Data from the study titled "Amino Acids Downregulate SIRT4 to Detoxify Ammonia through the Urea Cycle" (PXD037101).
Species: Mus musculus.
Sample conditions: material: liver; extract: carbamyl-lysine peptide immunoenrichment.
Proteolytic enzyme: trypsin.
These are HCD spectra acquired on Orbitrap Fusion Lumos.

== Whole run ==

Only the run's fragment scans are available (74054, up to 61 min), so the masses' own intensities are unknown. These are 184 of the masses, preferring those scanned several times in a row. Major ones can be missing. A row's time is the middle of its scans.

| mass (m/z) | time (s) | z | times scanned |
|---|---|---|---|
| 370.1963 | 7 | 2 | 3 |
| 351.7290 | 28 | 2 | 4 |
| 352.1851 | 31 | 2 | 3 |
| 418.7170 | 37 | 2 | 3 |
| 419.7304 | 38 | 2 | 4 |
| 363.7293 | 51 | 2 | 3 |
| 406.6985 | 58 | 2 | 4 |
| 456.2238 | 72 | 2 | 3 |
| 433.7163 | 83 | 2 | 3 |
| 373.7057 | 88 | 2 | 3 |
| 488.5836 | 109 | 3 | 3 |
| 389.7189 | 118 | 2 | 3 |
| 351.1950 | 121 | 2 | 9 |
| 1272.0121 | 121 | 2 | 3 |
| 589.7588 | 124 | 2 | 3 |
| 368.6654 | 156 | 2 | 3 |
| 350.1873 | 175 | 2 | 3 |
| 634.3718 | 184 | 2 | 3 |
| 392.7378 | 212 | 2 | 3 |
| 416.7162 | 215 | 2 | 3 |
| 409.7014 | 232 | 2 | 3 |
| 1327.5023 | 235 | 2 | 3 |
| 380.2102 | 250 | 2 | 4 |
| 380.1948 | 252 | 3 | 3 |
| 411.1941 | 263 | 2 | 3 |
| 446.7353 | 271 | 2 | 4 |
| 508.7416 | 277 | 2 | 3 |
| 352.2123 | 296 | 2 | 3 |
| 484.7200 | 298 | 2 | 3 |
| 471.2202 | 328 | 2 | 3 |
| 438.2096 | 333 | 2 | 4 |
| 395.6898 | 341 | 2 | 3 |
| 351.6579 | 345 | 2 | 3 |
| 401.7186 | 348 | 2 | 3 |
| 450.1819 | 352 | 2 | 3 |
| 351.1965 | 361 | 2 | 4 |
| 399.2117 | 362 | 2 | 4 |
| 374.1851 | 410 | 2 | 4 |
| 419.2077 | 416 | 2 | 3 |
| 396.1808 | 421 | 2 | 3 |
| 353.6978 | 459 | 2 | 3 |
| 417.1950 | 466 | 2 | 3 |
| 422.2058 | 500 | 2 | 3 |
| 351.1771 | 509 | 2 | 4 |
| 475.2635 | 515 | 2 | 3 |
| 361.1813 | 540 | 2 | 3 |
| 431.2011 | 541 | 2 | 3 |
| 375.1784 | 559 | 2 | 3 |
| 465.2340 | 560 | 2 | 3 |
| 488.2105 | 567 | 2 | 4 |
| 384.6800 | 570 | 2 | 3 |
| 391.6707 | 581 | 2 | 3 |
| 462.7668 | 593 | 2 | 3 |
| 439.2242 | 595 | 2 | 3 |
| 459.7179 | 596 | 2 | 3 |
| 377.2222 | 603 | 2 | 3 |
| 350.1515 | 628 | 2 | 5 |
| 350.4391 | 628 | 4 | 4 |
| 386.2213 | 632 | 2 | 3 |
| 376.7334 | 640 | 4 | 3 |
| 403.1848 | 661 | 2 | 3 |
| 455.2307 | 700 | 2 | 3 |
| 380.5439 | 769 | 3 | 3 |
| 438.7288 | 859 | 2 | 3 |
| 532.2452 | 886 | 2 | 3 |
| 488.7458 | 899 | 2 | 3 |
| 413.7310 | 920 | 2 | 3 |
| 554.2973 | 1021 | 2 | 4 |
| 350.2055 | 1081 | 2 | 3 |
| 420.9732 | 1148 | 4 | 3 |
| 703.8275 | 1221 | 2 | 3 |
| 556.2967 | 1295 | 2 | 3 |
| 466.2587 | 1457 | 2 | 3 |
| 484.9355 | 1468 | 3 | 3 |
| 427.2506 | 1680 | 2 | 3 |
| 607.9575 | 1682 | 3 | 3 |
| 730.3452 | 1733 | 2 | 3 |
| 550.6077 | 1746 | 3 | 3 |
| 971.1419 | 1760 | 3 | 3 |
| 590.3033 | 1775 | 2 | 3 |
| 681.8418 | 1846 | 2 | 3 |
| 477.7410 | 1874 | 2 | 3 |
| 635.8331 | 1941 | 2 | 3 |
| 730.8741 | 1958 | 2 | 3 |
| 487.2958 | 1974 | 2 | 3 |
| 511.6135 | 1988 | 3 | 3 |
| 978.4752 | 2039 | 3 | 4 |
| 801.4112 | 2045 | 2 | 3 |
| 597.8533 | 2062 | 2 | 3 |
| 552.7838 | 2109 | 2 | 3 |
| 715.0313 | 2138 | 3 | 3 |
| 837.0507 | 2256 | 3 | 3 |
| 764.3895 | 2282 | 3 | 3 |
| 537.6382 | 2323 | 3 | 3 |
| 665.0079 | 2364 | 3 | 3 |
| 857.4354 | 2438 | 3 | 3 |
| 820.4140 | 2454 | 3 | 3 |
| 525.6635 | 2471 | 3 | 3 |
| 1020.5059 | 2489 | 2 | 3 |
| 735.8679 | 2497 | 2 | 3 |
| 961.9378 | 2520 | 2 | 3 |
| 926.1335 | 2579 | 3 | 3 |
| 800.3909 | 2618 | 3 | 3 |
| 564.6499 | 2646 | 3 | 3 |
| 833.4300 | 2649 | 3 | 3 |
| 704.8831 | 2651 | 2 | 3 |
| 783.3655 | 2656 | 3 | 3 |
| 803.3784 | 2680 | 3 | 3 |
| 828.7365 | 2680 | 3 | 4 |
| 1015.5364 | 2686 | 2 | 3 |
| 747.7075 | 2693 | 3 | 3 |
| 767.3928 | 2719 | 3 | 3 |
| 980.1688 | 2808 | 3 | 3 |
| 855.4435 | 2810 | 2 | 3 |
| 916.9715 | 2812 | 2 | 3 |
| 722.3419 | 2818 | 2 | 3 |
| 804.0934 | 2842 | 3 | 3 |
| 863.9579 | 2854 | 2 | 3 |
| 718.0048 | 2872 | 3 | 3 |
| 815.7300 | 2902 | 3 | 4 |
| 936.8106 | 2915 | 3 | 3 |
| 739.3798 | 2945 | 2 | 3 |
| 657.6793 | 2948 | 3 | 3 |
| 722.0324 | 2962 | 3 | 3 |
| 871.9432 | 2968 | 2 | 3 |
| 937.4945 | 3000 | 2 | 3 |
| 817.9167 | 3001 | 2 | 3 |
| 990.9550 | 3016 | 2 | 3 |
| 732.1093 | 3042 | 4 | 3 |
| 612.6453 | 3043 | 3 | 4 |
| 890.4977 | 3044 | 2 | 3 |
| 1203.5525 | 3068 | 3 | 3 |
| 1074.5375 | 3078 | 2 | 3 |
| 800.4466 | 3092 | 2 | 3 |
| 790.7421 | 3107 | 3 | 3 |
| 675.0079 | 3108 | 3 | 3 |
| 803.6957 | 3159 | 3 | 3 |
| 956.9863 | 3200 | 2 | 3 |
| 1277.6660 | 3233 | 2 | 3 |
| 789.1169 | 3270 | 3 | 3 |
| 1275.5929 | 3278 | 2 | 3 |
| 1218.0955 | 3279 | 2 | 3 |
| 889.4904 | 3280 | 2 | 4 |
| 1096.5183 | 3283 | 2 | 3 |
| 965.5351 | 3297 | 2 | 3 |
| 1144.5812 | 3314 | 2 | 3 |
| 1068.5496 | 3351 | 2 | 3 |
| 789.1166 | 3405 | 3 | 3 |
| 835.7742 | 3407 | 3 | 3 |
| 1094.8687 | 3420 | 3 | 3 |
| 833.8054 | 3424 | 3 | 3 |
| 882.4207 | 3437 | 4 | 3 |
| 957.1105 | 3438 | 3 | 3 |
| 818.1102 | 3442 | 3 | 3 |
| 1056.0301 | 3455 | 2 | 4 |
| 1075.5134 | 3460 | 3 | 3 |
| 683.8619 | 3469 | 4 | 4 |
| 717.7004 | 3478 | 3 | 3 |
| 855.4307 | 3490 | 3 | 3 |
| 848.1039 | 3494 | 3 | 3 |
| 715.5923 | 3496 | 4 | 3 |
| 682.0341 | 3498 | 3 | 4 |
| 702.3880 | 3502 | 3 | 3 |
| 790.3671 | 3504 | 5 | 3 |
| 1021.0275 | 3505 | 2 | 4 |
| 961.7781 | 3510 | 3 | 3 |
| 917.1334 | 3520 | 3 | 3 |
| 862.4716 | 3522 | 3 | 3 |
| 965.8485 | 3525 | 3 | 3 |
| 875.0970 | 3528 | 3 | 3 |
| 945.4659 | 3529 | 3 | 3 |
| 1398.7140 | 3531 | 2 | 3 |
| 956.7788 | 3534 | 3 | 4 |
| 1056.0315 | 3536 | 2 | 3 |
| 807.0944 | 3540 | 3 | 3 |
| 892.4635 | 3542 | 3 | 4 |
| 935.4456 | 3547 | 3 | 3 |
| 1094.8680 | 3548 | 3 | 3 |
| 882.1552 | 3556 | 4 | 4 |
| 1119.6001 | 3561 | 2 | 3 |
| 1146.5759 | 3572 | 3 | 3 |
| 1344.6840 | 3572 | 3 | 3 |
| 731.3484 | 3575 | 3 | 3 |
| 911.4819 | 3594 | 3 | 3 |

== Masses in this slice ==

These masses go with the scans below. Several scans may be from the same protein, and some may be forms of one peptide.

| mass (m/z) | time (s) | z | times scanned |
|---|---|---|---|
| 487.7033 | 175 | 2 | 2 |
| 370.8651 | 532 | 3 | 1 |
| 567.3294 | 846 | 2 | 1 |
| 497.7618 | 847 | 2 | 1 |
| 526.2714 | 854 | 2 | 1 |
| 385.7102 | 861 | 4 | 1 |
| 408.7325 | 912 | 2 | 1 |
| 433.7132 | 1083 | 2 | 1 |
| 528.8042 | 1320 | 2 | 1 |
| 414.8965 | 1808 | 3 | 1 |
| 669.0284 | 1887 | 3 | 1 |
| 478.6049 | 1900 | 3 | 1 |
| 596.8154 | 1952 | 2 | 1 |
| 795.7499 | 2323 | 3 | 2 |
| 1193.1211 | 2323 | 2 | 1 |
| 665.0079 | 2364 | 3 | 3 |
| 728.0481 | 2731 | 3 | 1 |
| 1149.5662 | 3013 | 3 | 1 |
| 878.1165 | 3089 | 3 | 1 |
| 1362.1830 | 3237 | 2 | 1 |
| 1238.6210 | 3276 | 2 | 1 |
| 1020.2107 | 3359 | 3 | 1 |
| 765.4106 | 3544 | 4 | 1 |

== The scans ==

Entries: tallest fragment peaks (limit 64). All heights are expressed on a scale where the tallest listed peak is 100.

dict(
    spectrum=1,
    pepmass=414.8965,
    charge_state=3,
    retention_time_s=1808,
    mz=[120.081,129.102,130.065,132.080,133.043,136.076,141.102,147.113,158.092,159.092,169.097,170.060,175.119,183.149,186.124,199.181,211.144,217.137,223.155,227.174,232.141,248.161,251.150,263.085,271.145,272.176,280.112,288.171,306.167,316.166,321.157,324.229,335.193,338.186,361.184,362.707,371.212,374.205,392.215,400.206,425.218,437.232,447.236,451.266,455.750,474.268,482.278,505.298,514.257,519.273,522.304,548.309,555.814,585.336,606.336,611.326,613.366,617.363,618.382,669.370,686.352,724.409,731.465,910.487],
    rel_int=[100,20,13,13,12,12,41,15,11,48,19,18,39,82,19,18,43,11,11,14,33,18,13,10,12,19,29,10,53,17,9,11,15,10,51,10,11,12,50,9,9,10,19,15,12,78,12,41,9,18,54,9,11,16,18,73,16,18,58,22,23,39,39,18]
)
Sequences that fit:
1. FK[Carbamidomethyl]WIHIEGR - 85%
2. something unlisted - 15%
Peak annotations: imm F 120.081, y4 474.268, y5 611.326, y5++ 306.167, y3 361.184, imm W 159.092, y1 175.119, y6 724.409, y2 232.141, y7-NH3++ 447.236, y7 910.487, b3 519.273, b2-NH3 316.166, y7++ 455.750, y1-NH3 158.092, y6++ 362.707, WIH internal 437.232, y8++ 548.309

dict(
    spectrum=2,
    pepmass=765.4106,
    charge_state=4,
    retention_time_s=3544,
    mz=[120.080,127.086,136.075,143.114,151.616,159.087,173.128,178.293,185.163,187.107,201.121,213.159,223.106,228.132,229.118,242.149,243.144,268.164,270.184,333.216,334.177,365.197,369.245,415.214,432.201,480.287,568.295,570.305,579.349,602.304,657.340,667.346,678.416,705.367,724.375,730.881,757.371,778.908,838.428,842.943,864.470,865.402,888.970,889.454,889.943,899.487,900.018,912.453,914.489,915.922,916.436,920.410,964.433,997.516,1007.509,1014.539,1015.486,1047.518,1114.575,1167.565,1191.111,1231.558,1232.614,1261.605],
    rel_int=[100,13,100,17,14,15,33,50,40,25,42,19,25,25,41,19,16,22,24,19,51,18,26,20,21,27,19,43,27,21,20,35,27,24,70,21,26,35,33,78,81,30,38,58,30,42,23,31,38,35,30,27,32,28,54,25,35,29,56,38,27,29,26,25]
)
Sequences that fit:
1. VSVEIEKPREELFQLFSYGEVVFVSK - 90%
Peak annotations: imm F 120.080, imm Y 136.075, y8 864.470, b14++ 842.943, y10 1114.575, FVS internal 334.177, b15++ 899.487, b13++ 778.908, y4 480.287, b20++ 1191.111, y6 678.416, y5 579.349, b2 187.107, b3-H2O 268.164, b4 415.214, b6 657.340, y3 333.216

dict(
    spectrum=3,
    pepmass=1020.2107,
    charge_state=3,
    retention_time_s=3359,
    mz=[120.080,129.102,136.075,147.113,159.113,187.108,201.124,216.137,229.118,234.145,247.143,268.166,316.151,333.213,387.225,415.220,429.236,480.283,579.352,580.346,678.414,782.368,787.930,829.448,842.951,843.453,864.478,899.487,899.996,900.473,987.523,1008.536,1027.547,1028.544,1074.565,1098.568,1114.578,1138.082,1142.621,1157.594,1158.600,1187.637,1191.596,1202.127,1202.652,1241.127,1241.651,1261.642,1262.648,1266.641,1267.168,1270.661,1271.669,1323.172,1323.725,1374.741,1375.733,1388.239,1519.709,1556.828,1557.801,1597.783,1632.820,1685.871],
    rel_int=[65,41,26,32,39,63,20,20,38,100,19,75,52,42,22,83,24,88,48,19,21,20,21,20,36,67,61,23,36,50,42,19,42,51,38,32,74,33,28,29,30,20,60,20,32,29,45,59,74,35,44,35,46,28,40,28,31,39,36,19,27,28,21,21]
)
Same neutral mass as scan 2, at another charge, but 3 min earlier. Recurring here: scan 2's b14++, b15++, y3, y4, y5, y6, y8 and y10.
Sequences that fit:
1. VSVEIEKPREELFQLFSYGEVVFVSK - 99%
Peak annotations: y2 234.145, y4 480.283, b4 415.220, b3-H2O 268.166, y10 1114.578, y11 isotope 1262.648, b14++ isotope 843.453, imm F 120.080, b2 187.108, y8 864.478, y11 1261.642, SVE internal 316.151, y9 isotope 1028.544, y5 579.352, y9 1027.547, y3 333.213, y1-H2O 129.102, a2 159.113, VE internal 229.118, b14++ 842.951, b15++ isotope 899.996, y1 147.113, y12 1374.741, imm Y 136.075, SVEI internal 429.236, b15++ 899.487, a4 387.225, y6 678.414, y14-NH3 1632.820, VE-CO internal 201.124, y2-H2O 216.137, b13 1556.828, VF internal 247.143

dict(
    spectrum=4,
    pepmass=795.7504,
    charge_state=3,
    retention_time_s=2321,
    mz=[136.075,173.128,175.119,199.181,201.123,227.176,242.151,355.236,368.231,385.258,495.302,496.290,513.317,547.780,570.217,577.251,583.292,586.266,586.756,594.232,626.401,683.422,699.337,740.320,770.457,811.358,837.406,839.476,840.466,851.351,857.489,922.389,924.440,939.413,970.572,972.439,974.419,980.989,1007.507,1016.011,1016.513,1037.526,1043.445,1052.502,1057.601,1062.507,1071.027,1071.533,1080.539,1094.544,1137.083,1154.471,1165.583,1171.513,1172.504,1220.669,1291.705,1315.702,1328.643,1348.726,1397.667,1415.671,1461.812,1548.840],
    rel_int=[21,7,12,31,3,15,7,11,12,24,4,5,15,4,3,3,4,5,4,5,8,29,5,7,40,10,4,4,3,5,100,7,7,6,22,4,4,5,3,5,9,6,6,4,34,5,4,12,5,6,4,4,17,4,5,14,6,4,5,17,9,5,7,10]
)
Sequences that fit:
1. ILQAC[Carbamidomethyl]GGHSLGAYSISSGIQPIR - 99%
Peak annotations: y8 857.489, y7 770.457, y10 1057.601, a2 199.181, y6 683.422, y3 385.258, y9 970.572, imm Y 136.075, y13 1348.726, b12 1165.583, b2 227.176, y4 513.317, y11 1220.669, y1 175.119, y3-NH3 368.231, y21-NH3++ 1071.533, b3 355.236, y15 1548.840, y20++ isotope 1016.513, b14-H2O 1397.667, y5 626.401, b9 924.440, LQ internal 242.151, y14 1461.812, SL-CO internal 173.128, b11 1094.544, b10 1037.526, y12 1291.705, y4-NH3 496.290, b14 1415.671, y20++ 1016.011, b14-H2O++ 699.337, b13 1328.643, y4-H2O 495.302, b8 837.406, b12++ 583.292, y8-H2O 839.476, b11++ 547.780, y21-H2O++ 1071.027, SL internal 201.123, y20-NH3++ 1007.507, y8-NH3 840.466

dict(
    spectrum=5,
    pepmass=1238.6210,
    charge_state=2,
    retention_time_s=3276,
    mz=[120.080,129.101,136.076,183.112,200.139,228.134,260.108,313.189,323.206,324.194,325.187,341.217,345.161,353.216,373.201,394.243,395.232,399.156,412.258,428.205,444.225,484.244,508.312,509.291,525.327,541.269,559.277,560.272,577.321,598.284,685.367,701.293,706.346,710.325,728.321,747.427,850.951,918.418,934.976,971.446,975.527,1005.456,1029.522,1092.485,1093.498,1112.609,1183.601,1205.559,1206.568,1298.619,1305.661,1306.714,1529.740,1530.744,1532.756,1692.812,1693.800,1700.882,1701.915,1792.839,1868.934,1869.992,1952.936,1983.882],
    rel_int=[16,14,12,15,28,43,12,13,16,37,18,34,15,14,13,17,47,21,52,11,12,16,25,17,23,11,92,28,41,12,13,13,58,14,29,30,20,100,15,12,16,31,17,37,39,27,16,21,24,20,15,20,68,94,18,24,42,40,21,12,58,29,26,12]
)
Sequences that fit:
1. QVLALC[Carbamidomethyl]VYPNLLSSPDFPEDAK - 99%
Peak annotations: y8 918.418, y14 isotope 1530.744, y5 559.277, y14 1529.740, y6 706.346, b4 412.258, b4-NH3 395.232, b2 228.134, y10 isotope 1093.498, b3-NH3 324.194, y10 1092.485, b3 341.217, y9 1005.456, a2 200.139, b5-NH3 508.312, y15 1692.812, y11 isotope 1206.568, y11 1205.559, PNL internal 325.187, b4-H2O 394.243, b3-H2O 323.206, imm F 120.080, ALC[Carbamidomethyl] internal 345.161, y1-H2O 129.101, b6 685.367, imm Y 136.076, C[Carbamidomethyl]V internal 260.108, ALC[Carbamidomethyl]V internal 444.225, y5-H2O 541.269

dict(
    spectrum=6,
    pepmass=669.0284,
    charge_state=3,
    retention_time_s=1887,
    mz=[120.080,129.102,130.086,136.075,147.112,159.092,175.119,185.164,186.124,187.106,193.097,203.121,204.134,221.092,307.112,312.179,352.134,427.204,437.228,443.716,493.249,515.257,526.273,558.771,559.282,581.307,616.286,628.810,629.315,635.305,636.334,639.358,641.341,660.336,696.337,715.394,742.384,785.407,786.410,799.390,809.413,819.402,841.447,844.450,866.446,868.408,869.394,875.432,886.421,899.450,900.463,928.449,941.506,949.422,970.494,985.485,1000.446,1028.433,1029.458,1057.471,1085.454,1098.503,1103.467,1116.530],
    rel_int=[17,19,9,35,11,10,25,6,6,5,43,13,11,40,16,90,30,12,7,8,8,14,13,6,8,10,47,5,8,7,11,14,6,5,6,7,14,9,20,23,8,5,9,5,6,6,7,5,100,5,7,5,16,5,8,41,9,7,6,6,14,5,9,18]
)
Sequences that fit:
1. VLTEK[Carbamidomethyl]ELGHPEIGDAIAR - 25%
2. [Carbamidomethyl]-VLTEKELGHPEIGDAIAR - 5%
3. something unlisted - 70%
Localization is not certain.
Peak annotations, assuming the first: y1 175.119, y9 941.506, b10++ 581.307, y11-H2O++ 559.282, a2 185.164, y8 844.450

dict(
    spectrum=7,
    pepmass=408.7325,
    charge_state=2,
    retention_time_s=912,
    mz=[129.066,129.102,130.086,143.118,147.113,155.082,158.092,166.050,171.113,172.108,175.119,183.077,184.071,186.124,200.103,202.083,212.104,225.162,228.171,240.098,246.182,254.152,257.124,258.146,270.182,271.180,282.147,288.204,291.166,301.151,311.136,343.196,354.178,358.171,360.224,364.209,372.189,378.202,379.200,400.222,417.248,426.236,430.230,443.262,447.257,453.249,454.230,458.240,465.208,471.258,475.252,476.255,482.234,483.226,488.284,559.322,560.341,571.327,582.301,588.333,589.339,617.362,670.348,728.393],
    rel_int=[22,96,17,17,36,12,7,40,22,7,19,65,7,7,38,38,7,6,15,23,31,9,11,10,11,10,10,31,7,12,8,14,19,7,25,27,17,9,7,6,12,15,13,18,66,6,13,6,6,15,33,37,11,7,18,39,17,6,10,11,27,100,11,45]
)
Sequences that fit:
1. AQGLSNVK - 99%
Peak annotations: y6 617.362, y1-H2O 129.102, y4 447.257, b2-NH3 183.077, y7-NH3 728.393, b2 200.103, SN internal 202.083, y1 147.113, y2 246.182, y7-H2O++ 364.209, y3 360.224, b3-NH3 240.098, GL internal 171.113, GL-CO internal 143.118, GLSN internal 372.189, y1-NH3 130.086, y5 560.341, y2-H2O 228.171, y3-NH3 343.196, y4-NH3 430.230, SNV internal 301.151, b3 257.124, b7 670.348, GLS internal 258.146, a2 172.108, SN-H2O internal 184.071, parent-NH3++ 400.222

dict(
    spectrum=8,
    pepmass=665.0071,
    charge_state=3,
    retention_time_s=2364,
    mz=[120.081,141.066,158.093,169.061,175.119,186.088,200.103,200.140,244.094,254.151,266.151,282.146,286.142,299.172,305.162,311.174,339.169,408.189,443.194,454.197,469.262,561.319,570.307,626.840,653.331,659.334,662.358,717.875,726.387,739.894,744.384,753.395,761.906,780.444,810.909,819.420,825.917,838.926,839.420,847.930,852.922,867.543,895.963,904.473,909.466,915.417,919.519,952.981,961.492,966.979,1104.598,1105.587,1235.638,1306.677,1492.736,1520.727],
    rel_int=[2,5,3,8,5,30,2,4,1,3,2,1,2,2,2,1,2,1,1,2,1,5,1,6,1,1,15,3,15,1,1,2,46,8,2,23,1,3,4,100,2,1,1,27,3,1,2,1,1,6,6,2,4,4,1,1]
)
Sequences that fit:
1. ANIGDAQAMGQRPITFFR - 99%
Peak annotations: y15++ 847.930, y13++ 761.906, b2 186.088, y16++ 904.473, y14++ 819.420, y12++ 726.387, y11++ 662.358, y6 780.444, b2-NH3 169.061, y10++ 626.840, y9-NH3 1104.598, y9++ 561.319, y1 175.119, y10-NH3 1235.638, y15-NH3++ 839.420, y11-NH3 1306.677, y15-H2O++ 838.926, y12-NH3++ 717.875, a2 158.093, y14-NH3++ 810.909, IGD internal 286.142, y7-NH3 919.519, AQ internal 200.103, b4-NH3 339.169, y13-NH3++ 753.395, b3 299.172, y2-NH3 305.162, b5-NH3 454.197, imm F 120.081, y4 570.307, GDA internal 244.094, y17++ 961.492, y16-NH3++ 895.963, parent-NH3+++ 659.334, b3-NH3 282.146, y3 469.262, y17-NH3++ 952.981

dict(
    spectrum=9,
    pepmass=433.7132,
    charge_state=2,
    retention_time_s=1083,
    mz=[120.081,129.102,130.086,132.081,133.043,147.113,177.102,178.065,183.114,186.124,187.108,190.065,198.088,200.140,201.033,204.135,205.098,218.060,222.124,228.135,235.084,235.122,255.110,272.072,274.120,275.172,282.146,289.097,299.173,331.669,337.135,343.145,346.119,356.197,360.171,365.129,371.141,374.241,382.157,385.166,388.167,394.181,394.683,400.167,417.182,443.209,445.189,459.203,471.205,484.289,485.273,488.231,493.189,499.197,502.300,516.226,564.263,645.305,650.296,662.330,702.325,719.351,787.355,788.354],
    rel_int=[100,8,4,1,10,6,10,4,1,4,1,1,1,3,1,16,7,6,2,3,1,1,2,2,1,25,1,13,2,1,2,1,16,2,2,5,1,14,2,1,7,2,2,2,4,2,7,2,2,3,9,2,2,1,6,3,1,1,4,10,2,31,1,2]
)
Sequences that fit:
1. FGC[Carbamidomethyl]QVAGK - 99%
Peak annotations: imm F 120.081, y7 719.351, y3 275.172, GC[Carbamidomethyl]Q internal 346.119, y2 204.135, y4 374.241, C[Carbamidomethyl]Q internal 289.097, imm C(cam) 133.043, y6 662.330, a2 177.102, y5-NH3 485.273, y1-H2O 129.102, C[Carbamidomethyl]QV internal 388.167, b2 205.098, GC[Carbamidomethyl]QV internal 445.189, GC[Carbamidomethyl] internal 218.060, y1 147.113, y5 502.300, b3 365.129, y1-NH3 130.086, y2-H2O 186.124, QV internal 228.135, QV-CO internal 200.140, b4 493.189, QVA internal 299.173, y7-NH3 702.325, C[Carbamidomethyl]QVA internal 459.203, a3 337.135, y6-NH3 645.305, y6++ 331.669, GC[Carbamidomethyl]-CO internal 190.065, y2-NH3 187.108

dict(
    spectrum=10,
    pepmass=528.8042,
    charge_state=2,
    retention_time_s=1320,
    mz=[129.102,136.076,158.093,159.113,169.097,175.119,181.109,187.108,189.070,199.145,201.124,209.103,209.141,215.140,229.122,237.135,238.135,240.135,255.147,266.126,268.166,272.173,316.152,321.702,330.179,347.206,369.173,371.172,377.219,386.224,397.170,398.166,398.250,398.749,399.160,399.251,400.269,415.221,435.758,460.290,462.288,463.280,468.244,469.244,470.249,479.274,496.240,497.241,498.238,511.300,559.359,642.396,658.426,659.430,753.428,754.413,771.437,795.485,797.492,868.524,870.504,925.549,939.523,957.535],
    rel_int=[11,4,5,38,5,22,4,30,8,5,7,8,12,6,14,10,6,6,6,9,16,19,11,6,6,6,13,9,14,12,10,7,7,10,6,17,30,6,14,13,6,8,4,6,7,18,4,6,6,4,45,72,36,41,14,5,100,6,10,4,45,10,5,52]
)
Sequences that fit:
1. VSVEIEKPR - 99%
Peak annotations: y6 771.437, y5 642.396, y8 957.535, y7 870.504, a2 159.113, b2 187.108, y3 400.269, y1 175.119, y2 272.173, y8++ 479.274, b3-H2O 268.166, y6-H2O++ 377.219, VE internal 229.122, y7++ 435.758, y6-H2O 753.428, y6++ 386.224, SVE internal 316.152, VE-CO internal 201.124, y2-NH3 255.147, y5++ 321.702, b4 415.221, y6-NH3 754.413, b2-H2O 169.097, y1-NH3 158.093, y8-H2O 939.523, y4-H2O 511.300

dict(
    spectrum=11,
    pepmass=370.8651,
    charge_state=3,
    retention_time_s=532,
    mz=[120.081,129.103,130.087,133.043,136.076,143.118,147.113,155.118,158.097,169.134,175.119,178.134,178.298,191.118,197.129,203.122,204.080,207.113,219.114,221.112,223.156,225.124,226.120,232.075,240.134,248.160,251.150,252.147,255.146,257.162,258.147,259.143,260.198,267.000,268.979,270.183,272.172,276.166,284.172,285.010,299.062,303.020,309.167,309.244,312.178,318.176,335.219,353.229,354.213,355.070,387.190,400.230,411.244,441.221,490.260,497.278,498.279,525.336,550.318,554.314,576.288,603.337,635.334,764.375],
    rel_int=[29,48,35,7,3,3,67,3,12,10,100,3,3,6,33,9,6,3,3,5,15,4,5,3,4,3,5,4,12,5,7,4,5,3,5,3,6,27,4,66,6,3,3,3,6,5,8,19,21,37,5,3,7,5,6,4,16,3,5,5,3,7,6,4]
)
Sequences that fit:
1. KAFEHSVHR - 99%
Peak annotations: y1 175.119, imm F 120.081, y4 498.279, y3 411.244, y2 312.178, y5 635.334, y5++ 318.176, y6 764.375, y5-H2O++ 309.167

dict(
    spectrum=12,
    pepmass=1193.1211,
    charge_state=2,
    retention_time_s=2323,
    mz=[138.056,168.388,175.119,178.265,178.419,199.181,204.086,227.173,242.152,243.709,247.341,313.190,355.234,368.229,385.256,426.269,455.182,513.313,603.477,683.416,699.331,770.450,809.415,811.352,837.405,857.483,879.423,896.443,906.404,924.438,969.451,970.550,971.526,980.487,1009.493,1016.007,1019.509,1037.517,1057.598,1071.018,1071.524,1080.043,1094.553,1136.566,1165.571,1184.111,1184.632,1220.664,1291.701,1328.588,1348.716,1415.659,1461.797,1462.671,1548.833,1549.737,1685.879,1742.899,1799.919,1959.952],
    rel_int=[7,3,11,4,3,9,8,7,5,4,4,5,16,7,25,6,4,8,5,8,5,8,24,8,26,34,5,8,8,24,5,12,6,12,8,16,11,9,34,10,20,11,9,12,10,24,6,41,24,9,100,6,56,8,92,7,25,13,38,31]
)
The same neutral mass as scan 4, in a different charge state and at about the same time. Shared peaks include that scan's y9, y10, y11, y12, y13, y14, y15 and y20++.
Sequences that fit:
1. ILQAC[Carbamidomethyl]GGHSLGAYSISSGIQPIR - 99%
Peak annotations: y13 1348.716, y15 1548.833, y14 1461.797, y11 1220.664, y18 1799.919, y8 857.483, y10 1057.598, y19 1959.952, b8 837.405, y3 385.256, y16 1685.879, b9 924.438, y12 1291.701, parent-H2O++ 1184.111, y21-NH3++ 1071.524, y20++ 1016.007, b3 355.234, y17 1742.899, y19++ 980.487, y22++ 1136.566, y9 970.550, b10-H2O 1019.509, y1 175.119, y21++ 1080.043, b12 1165.571, y21-H2O++ 1071.018, a2 199.181, b11 1094.553, b10 1037.517, y7 770.450, y6 683.416, y4 513.313, a9 896.443, b2 227.173, y3-NH3 368.229, b4 426.269, b14 1415.659, b14-H2O++ 699.331

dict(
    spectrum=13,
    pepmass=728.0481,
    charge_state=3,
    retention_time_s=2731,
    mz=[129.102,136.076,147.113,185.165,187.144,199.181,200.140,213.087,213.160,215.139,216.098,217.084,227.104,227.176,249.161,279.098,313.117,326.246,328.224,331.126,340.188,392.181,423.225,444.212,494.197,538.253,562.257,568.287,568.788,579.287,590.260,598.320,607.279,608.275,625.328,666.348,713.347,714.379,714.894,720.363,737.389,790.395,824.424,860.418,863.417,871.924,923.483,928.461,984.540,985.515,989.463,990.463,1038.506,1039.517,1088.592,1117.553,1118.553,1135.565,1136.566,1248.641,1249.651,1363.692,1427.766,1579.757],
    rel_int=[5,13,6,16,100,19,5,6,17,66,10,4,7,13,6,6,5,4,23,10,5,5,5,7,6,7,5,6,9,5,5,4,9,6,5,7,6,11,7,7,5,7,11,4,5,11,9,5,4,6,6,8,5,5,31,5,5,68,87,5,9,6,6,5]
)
Sequences that fit:
1. TIILYDTNLPDVSAKDFEK - 99%
Peak annotations: a2 187.144, y10 isotope 1136.566, y10 1135.565, b2 215.139, b3 328.224, II-CO internal 199.181, imm Y 136.076, II internal 227.176, y7 824.424, DTN internal 331.126, TN internal 216.098, y8 923.483, y5 666.348, y4 538.253, y6-NH3 720.363, DTNL internal 444.212, y10++ 568.287, PD internal 213.087, YD internal 279.098, y1 147.113, y10-H2O isotope 1118.553, DTN-H2O internal 313.117, y9 isotope 1039.517, y1-H2O 129.102, y9 1038.506, y11 1248.641, y3 423.225, AK internal 200.140, LYD internal 392.181, y10-H2O 1117.553, y6 737.389, DT internal 217.084, PDVSAK internal 598.320

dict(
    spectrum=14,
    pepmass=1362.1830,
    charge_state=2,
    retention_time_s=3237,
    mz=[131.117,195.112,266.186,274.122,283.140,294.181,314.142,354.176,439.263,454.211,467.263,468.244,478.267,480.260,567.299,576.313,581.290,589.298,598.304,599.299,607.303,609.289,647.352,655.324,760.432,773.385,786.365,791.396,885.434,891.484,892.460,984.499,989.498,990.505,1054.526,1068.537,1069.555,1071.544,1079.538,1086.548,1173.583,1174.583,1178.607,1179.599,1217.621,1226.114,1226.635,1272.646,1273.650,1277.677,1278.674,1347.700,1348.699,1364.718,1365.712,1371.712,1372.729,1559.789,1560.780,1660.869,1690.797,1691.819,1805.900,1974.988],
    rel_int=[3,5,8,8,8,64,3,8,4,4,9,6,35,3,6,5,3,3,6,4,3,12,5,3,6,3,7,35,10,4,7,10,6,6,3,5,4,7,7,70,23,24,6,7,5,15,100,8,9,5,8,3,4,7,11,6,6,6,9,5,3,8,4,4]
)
Sequences that fit:
1. LC[Carbamidomethyl]PPVPGQALMGMVVSPPTPSEPSFK - 99%
Peak annotations: y10 1086.548, y2 294.181, y7 791.396, y4 478.267, y11 isotope 1174.583, y11 1173.583, PPTPSE internal 609.289, y12 isotope 1273.650, y15 isotope 1560.780, PGQAL internal 467.263, b2 274.122, PGQ internal 283.140, y12 1272.646, PGQA internal 354.176, y9 isotope 990.505, y9 989.498, PGQALM internal 598.304, y13 1371.712, y15 1559.789, b5 567.299, PP internal 195.112, PPVPGQ internal 576.313, y10-H2O 1068.537, C[Carbamidomethyl]PPV internal 454.211, y16 1690.797, y5-H2O 589.298, y5 607.303, y7-H2O 773.385

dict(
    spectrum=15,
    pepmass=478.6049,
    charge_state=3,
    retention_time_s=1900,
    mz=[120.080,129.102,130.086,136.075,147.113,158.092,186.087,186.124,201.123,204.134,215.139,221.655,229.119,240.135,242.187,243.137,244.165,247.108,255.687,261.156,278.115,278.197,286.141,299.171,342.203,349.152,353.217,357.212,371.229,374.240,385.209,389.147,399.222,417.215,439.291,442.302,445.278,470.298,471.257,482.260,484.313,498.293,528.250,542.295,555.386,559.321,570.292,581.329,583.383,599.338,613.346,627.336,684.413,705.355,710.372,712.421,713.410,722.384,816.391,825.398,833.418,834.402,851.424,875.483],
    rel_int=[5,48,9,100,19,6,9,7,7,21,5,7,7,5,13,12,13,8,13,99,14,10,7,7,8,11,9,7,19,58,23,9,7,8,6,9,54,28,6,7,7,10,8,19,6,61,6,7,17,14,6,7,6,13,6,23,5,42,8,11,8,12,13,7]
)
Sequences that fit:
1. LKEVLEYNALGGK - 99%
Peak annotations: imm Y 136.075, y3 261.156, y6 559.321, y4 374.240, y5 445.278, y1-H2O 129.102, y7 722.384, b4 470.298, b6 712.421, y2 204.134, y6-NH3 542.295, y1 147.113, b3 371.229, b5 583.383, YN internal 278.115, y8 851.424, y7-NH3 705.355, b2 242.187, y8-NH3 834.402, YNA internal 349.152, b3-H2O 353.217, y1-NH3 130.086, a4 442.302, NA internal 186.087, EVL internal 342.203, y8-H2O++ 417.215, y8-H2O 833.418, EV internal 229.119, y4-NH3 357.212, b7 875.483, y2-H2O 186.124, NAL internal 299.171, EV-CO internal 201.123, NA-CO internal 158.092, a5 555.386

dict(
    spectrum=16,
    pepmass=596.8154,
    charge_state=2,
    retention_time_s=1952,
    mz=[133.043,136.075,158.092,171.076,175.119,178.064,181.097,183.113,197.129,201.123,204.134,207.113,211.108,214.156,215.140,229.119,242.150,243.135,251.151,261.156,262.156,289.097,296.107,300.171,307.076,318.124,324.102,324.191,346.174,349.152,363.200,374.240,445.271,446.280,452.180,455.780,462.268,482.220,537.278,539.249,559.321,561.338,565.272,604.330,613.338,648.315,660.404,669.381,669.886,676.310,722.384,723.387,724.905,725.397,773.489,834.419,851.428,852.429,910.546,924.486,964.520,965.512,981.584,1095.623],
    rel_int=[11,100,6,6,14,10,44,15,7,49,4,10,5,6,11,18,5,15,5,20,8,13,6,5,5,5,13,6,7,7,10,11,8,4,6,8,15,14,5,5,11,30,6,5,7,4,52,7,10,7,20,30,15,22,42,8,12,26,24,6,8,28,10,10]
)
Against scan 15, this peptide measures about 241.18 Da lighter. Shared peaks include scan 15's y2, y3, y4, y6, y7 and y8. Moved by the same mass: that scan's b4 to 229.119 (b2 here).
Sequences that fit:
1. EVLEYNALGGK - 99%
Peak annotations: imm Y 136.075, a2 201.123, y7 722.384, y3 261.156, b2 229.119, y8 851.428, y4 374.240, y6 559.321, y9 964.520, YNA internal 349.152, b3-H2O 324.191, b2-H2O 211.108, ALG internal 242.150, y2 204.134
Further peaks fit a co-eluting peptide: YC[Carbamidomethyl]QLENAHLVVVTSR (3+), giving y1 175.119, b2 324.102, y3 363.200, y4 462.268, y5 561.338, y6 660.404, y7 773.489, y8 910.546, y9 981.584, y10 1095.623

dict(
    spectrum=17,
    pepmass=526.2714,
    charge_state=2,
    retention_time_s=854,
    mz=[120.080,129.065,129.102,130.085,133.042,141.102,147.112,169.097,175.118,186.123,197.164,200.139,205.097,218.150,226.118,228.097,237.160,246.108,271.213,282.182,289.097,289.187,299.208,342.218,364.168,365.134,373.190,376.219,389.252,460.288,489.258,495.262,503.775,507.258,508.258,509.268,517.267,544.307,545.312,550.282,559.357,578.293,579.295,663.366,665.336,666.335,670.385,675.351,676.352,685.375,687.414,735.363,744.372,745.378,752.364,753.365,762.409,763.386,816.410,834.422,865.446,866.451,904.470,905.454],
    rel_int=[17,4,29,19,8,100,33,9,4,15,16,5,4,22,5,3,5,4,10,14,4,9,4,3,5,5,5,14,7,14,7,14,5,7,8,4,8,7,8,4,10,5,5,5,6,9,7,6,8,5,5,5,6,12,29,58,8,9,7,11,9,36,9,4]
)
Relative to scan 9, the neutral mass is about 185.12 Da heavier. Shared peaks include scan 9's b2, b3 and y1. Shifted by that mass: scan 9's y2 to 389.252 (y3 here), y3 to 460.288 (y4 here), y4 to 559.357 (y5 here), y5 to 687.414 (y6 here), y7 to 904.470 (y8 here).
Sequences that fit:
1. FGC[Carbamidomethyl]QVAGK[Carbamidomethyl]K - 75%
2. something unlisted - 25%
Peak annotations: y1 147.112, y1-H2O 129.102, y1-NH3 130.085, imm F 120.080, y4 460.288, y5 559.357, y8 904.470, parent-H2O++ 517.267, imm C(cam) 133.042, y3 389.252, y6-NH3 670.385, y6 687.414, b3 365.134, b2 205.097

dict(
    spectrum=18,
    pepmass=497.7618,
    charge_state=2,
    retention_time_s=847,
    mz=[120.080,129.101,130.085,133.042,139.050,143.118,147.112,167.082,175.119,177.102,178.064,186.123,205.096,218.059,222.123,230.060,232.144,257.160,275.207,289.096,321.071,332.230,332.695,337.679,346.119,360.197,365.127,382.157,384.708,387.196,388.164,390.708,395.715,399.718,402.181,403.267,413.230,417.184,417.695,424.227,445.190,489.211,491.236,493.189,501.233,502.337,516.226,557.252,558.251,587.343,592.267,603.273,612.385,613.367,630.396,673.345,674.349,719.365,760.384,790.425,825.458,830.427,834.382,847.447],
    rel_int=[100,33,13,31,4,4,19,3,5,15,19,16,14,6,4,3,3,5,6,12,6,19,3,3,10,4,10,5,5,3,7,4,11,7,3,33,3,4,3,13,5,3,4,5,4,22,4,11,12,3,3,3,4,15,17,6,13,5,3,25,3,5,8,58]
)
Against scan 9, the neutral mass is about 128.10 Da heavier. Recurring here: scan 9's b2, b3, b4 and y1. Moved by the same mass: that scan's y2 to 332.230 (y3 here), y3 to 403.267 (y4 here), y4 to 502.337 (y5 here), y5 to 630.396 (y6 here), y6 to 790.425 (y7 here).
Sequences that fit:
1. FGC[Carbamidomethyl]QVAGKK - 99%
Peak annotations: imm F 120.080, y8 847.447, y4 403.267, y1-H2O 129.101, imm C(cam) 133.042, y7 790.425, y5 502.337, y1 147.112, y3 332.230, y6 630.396, GK internal 186.123, a2 177.102, y6-NH3 613.367, b2 205.096, y8++ 424.227, y1-NH3 130.085, C[Carbamidomethyl]Q internal 289.096, y7++ 395.715, b3 365.127, GC[Carbamidomethyl]Q internal 346.119, C[Carbamidomethyl]QV internal 388.164, GC[Carbamidomethyl] internal 218.059, y2 275.207, GC[Carbamidomethyl]QV internal 445.190, b4 493.189, AGK internal 257.160, y8-NH3 830.427, y7-NH3++ 387.196

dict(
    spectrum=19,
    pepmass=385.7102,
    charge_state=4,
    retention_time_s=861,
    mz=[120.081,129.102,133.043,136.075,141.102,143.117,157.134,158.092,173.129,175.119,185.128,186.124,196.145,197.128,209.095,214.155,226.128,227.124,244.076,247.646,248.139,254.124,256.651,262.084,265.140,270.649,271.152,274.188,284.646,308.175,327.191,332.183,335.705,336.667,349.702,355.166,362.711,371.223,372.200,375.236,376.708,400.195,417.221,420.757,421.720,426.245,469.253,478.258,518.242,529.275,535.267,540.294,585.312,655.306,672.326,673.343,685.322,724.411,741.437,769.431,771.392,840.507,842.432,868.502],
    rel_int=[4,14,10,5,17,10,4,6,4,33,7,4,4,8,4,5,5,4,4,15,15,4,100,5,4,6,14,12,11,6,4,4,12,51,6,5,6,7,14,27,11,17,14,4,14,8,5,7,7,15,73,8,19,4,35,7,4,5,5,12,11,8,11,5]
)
Sequences that fit:
1. RNEK[Carbamidomethyl]IAVHC[Carbamidomethyl]TVR - 75%
2. something unlisted - 25%
Peak annotations: y4 535.267, y5++ 336.667, y5 672.326, y1 175.119, y3 375.236, b4 585.312, b3 400.195, a3 372.200, y7++ 421.720, b2 271.152, b6 769.431, y2 274.188, b4-NH3++ 284.646, b6-NH3++ 376.708, y6 771.392, y7 842.432, imm C(cam) 133.043, a7 840.507, b7-NH3++ 426.245, IA internal 185.128, y4-NH3 518.242, y8++ 478.258, y1-NH3 158.092, AVH internal 308.175, b5++ 349.702, b7 868.502, y8-H2O++ 469.253, C[Carbamidomethyl]T internal 262.084, a6 741.437, C[Carbamidomethyl]T-H2O internal 244.076, IA-CO internal 157.134, b2-NH3 254.124

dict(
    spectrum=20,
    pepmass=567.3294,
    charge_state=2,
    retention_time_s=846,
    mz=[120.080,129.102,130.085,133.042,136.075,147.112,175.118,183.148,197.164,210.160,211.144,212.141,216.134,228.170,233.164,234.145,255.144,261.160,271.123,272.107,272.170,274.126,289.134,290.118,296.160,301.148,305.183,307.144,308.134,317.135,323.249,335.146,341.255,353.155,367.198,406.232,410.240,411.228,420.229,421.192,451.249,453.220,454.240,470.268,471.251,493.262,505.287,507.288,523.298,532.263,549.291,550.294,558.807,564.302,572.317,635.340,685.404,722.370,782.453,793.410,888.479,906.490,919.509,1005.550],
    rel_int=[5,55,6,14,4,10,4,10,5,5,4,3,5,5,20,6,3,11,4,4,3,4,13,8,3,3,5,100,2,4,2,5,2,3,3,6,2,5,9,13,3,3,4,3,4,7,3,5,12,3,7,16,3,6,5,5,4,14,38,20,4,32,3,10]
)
Sequences that fit:
1. KVLASAASTASK - 99%
Peak annotations: y1-H2O 129.102, y10 906.490, y9 793.410, y8 722.370, y1 147.112, y11 1005.550, y5 493.262, y6 564.302, y1-NH3 130.085, y4 406.232, y2 234.145, y2-H2O 216.134, b2-H2O 210.160, b2 228.170, y3 305.183, y7 635.340, b2-NH3 211.144, y10-H2O 888.479, parent-NH3++ 558.807, b3-H2O 323.249, b3 341.255
Further peaks fit a co-eluting peptide: QSHPLTPAQR (2+), giving y1 175.118, b3 353.155, y5 572.317, y6 685.404, y7 782.453, y8 919.509

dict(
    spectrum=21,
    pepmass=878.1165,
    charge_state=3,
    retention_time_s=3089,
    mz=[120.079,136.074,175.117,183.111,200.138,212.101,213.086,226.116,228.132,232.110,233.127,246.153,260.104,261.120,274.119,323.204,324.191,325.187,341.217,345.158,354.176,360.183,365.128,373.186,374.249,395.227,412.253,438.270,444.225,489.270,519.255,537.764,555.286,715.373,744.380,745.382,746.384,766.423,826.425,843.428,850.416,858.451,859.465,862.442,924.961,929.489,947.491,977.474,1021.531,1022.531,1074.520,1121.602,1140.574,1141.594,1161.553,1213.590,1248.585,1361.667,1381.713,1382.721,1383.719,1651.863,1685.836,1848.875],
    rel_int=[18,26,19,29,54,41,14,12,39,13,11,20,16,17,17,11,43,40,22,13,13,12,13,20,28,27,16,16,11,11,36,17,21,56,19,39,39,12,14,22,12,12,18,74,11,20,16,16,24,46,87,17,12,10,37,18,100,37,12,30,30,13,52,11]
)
Against scan 5, the neutral mass is about 156.10 Da heavier. Recurring here: that scan's b2, b3 and b4. Moved by the same mass: scan 5's y5 to 715.373 (y6 here), y6 to 862.442 (y7 here), y8 to 1074.520 (y9 here), y9 to 1161.553 (y10 here), y10 to 1248.585 (y11 here).
Sequences that fit:
1. QVLALC[Carbamidomethyl]VYPNLLSSPDFPEDAKR - 99%
Peak annotations: y11 1248.585, y9 1074.520, y7 862.442, y6 715.373, a2 200.138, y15 1685.836, b3-NH3 324.191, PN internal 212.101, PNL internal 325.187, b2 228.132, y12 1361.667, y10 1161.553, y3 374.249, b4-NH3 395.227, imm Y 136.074, y15++ 843.428, b3 341.217, b8-H2O 929.489, y1 175.117, imm F 120.079, YP internal 261.120, y9++ 537.764, y8 977.474, C[Carbamidomethyl]V internal 260.104, b8 947.491, b4 412.253, PNLL internal 438.270, PD internal 213.086, ALC[Carbamidomethyl] internal 345.158, C[Carbamidomethyl]V-CO internal 232.110, b10-H2O 1140.574, b7-H2O 766.423, ALC[Carbamidomethyl]V internal 444.225, y4 489.270, b3-H2O 323.204, y16++ 924.961, YP-CO internal 233.127

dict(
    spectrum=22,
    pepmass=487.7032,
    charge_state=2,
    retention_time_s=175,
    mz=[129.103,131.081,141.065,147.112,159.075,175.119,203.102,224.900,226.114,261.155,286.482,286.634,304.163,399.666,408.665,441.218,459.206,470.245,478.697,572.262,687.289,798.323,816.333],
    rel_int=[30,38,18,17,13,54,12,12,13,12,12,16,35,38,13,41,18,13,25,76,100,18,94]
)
Sequences that fit:
1. GTEDMHER - 99%
Peak annotations: y5 687.289, y6 816.333, y4 572.262, y1 175.119, y3 441.218, y6-H2O++ 399.666, a2 131.081, y2 304.163, parent-H2O++ 478.697, b2-H2O 141.065, y6-H2O 798.323, y4++ 286.634, b2 159.075, y6++ 408.665

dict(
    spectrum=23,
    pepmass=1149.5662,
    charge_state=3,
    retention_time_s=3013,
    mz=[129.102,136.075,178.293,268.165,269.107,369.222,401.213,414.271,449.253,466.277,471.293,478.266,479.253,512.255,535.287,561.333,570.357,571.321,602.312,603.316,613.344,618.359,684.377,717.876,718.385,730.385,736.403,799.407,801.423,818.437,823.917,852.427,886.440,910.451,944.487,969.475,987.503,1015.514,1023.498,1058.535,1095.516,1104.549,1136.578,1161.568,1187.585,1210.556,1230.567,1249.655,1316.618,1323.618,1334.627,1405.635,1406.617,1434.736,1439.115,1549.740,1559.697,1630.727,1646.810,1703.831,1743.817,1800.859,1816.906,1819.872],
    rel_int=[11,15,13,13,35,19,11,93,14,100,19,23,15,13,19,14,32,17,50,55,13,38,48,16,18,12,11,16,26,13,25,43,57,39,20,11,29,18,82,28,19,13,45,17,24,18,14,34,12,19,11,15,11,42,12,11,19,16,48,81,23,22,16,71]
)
Sequences that fit:
1. KGATLVC[Carbamidomethyl]AWAEEGADALGPDGQLLHSDAFPPPR - 99%
Peak annotations: y4 466.277, y9 1023.498, y16 1703.831, y8 886.440, y15 1646.810, y6 684.377, y10 1136.578, y16++ 852.427, y13 1434.736, y11 1249.655, b6 570.357, b9 987.503, b10 1058.535, b8 801.423, y15++ 823.917, b11 1187.585, b17 1743.817, b18 1800.859, y18++ 944.487, b15 1559.697, b5 471.293, y3 369.222, y25++ 1323.618, y7 799.407, b16 1630.727, y13++ 717.876, y17 1816.906, y4-NH3 449.253, y24++ 1230.567, LGP internal 268.165, y9++ 512.255, y5 613.344, b7 730.385, b12 1316.618, b9-H2O 969.475, b8++ 401.213, y14 1549.740

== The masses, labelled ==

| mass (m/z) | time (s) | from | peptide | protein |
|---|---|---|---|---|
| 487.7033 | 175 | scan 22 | GTEDMHER | Slco2b1 |
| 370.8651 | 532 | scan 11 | KAFEHSVHR | Nt5e |
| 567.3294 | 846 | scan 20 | KVLASAASTASK | Slco2b1 |
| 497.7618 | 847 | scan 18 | FGC[Carbamidomethyl]QVAGKK | Khk |
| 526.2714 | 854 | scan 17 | FGC[Carbamidomethyl]QVAGK[Carbamidomethyl]K (uncertain) | Khk, if the peptide is right |
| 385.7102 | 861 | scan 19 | RNEK[Carbamidomethyl]IAVHC[Carbamidomethyl]TVR (uncertain) | Rpl11, if the peptide is right |
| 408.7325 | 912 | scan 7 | AQGLSNVK | Mettl26 |
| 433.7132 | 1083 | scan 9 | FGC[Carbamidomethyl]QVAGK | Khk |
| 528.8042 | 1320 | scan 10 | VSVEIEKPR | Khk |
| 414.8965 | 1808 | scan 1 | FK[Carbamidomethyl]WIHIEGR | Khk |
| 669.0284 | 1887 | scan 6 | VLTEK[Carbamidomethyl]ELGHPEIGDAIAR (only a guess) | Fdps, if the peptide is right |
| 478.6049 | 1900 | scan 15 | LKEVLEYNALGGK | Fdps |
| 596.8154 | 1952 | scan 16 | EVLEYNALGGK | Fdps |
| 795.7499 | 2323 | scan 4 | ILQAC[Carbamidomethyl]GGHSLGAYSISSGIQPIR | Gpt |
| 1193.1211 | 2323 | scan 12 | ILQAC[Carbamidomethyl]GGHSLGAYSISSGIQPIR | Gpt |
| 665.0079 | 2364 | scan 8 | ANIGDAQAMGQRPITFFR | Gpt |
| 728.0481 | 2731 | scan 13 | TIILYDTNLPDVSAKDFEK | Khk |
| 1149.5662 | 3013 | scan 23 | KGATLVC[Carbamidomethyl]AWAEEGADALGPDGQLLHSDAFPPPR | Khk |
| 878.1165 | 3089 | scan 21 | QVLALC[Carbamidomethyl]VYPNLLSSPDFPEDAKR | Gpt |
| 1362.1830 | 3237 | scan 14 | LC[Carbamidomethyl]PPVPGQALMGMVVSPPTPSEPSFK | Gpt |
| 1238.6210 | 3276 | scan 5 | QVLALC[Carbamidomethyl]VYPNLLSSPDFPEDAK | Gpt |
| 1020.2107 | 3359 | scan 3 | VSVEIEKPREELFQLFSYGEVVFVSK | Khk |
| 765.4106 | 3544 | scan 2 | VSVEIEKPREELFQLFSYGEVVFVSK | Khk |

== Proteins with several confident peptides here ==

- Scans 1, 2, 3, 9, 10, 13, 18 and 23: 7 peptides of Ketohexokinase (Khk, P97328). These scans cover residues 109-127, 133-141, 168-193, 217-249 and 280-288 of its 298 residues. Scan 17 may belong here too.
- Scans 4, 5, 8, 12, 14 and 21: 5 peptides of Alanine aminotransferase 1 (Gpt, Q8QZR5). These scans cover residues 66-106, 111-133 and 348-373 of its 496 residues.
- Scans 15 and 16: 2 peptides of Farnesyl pyrophosphate synthase (Fdps, Q920E5). These scans cover residues 45-57 of its 353 residues. Scan 6 may belong here too.
- Scans 20 and 22: 2 peptides of Solute carrier organic anion transporter family member 2B1 (Slco2b1, Q8BXB6). These scans cover residues 11-18 and 305-316 of its 683 residues.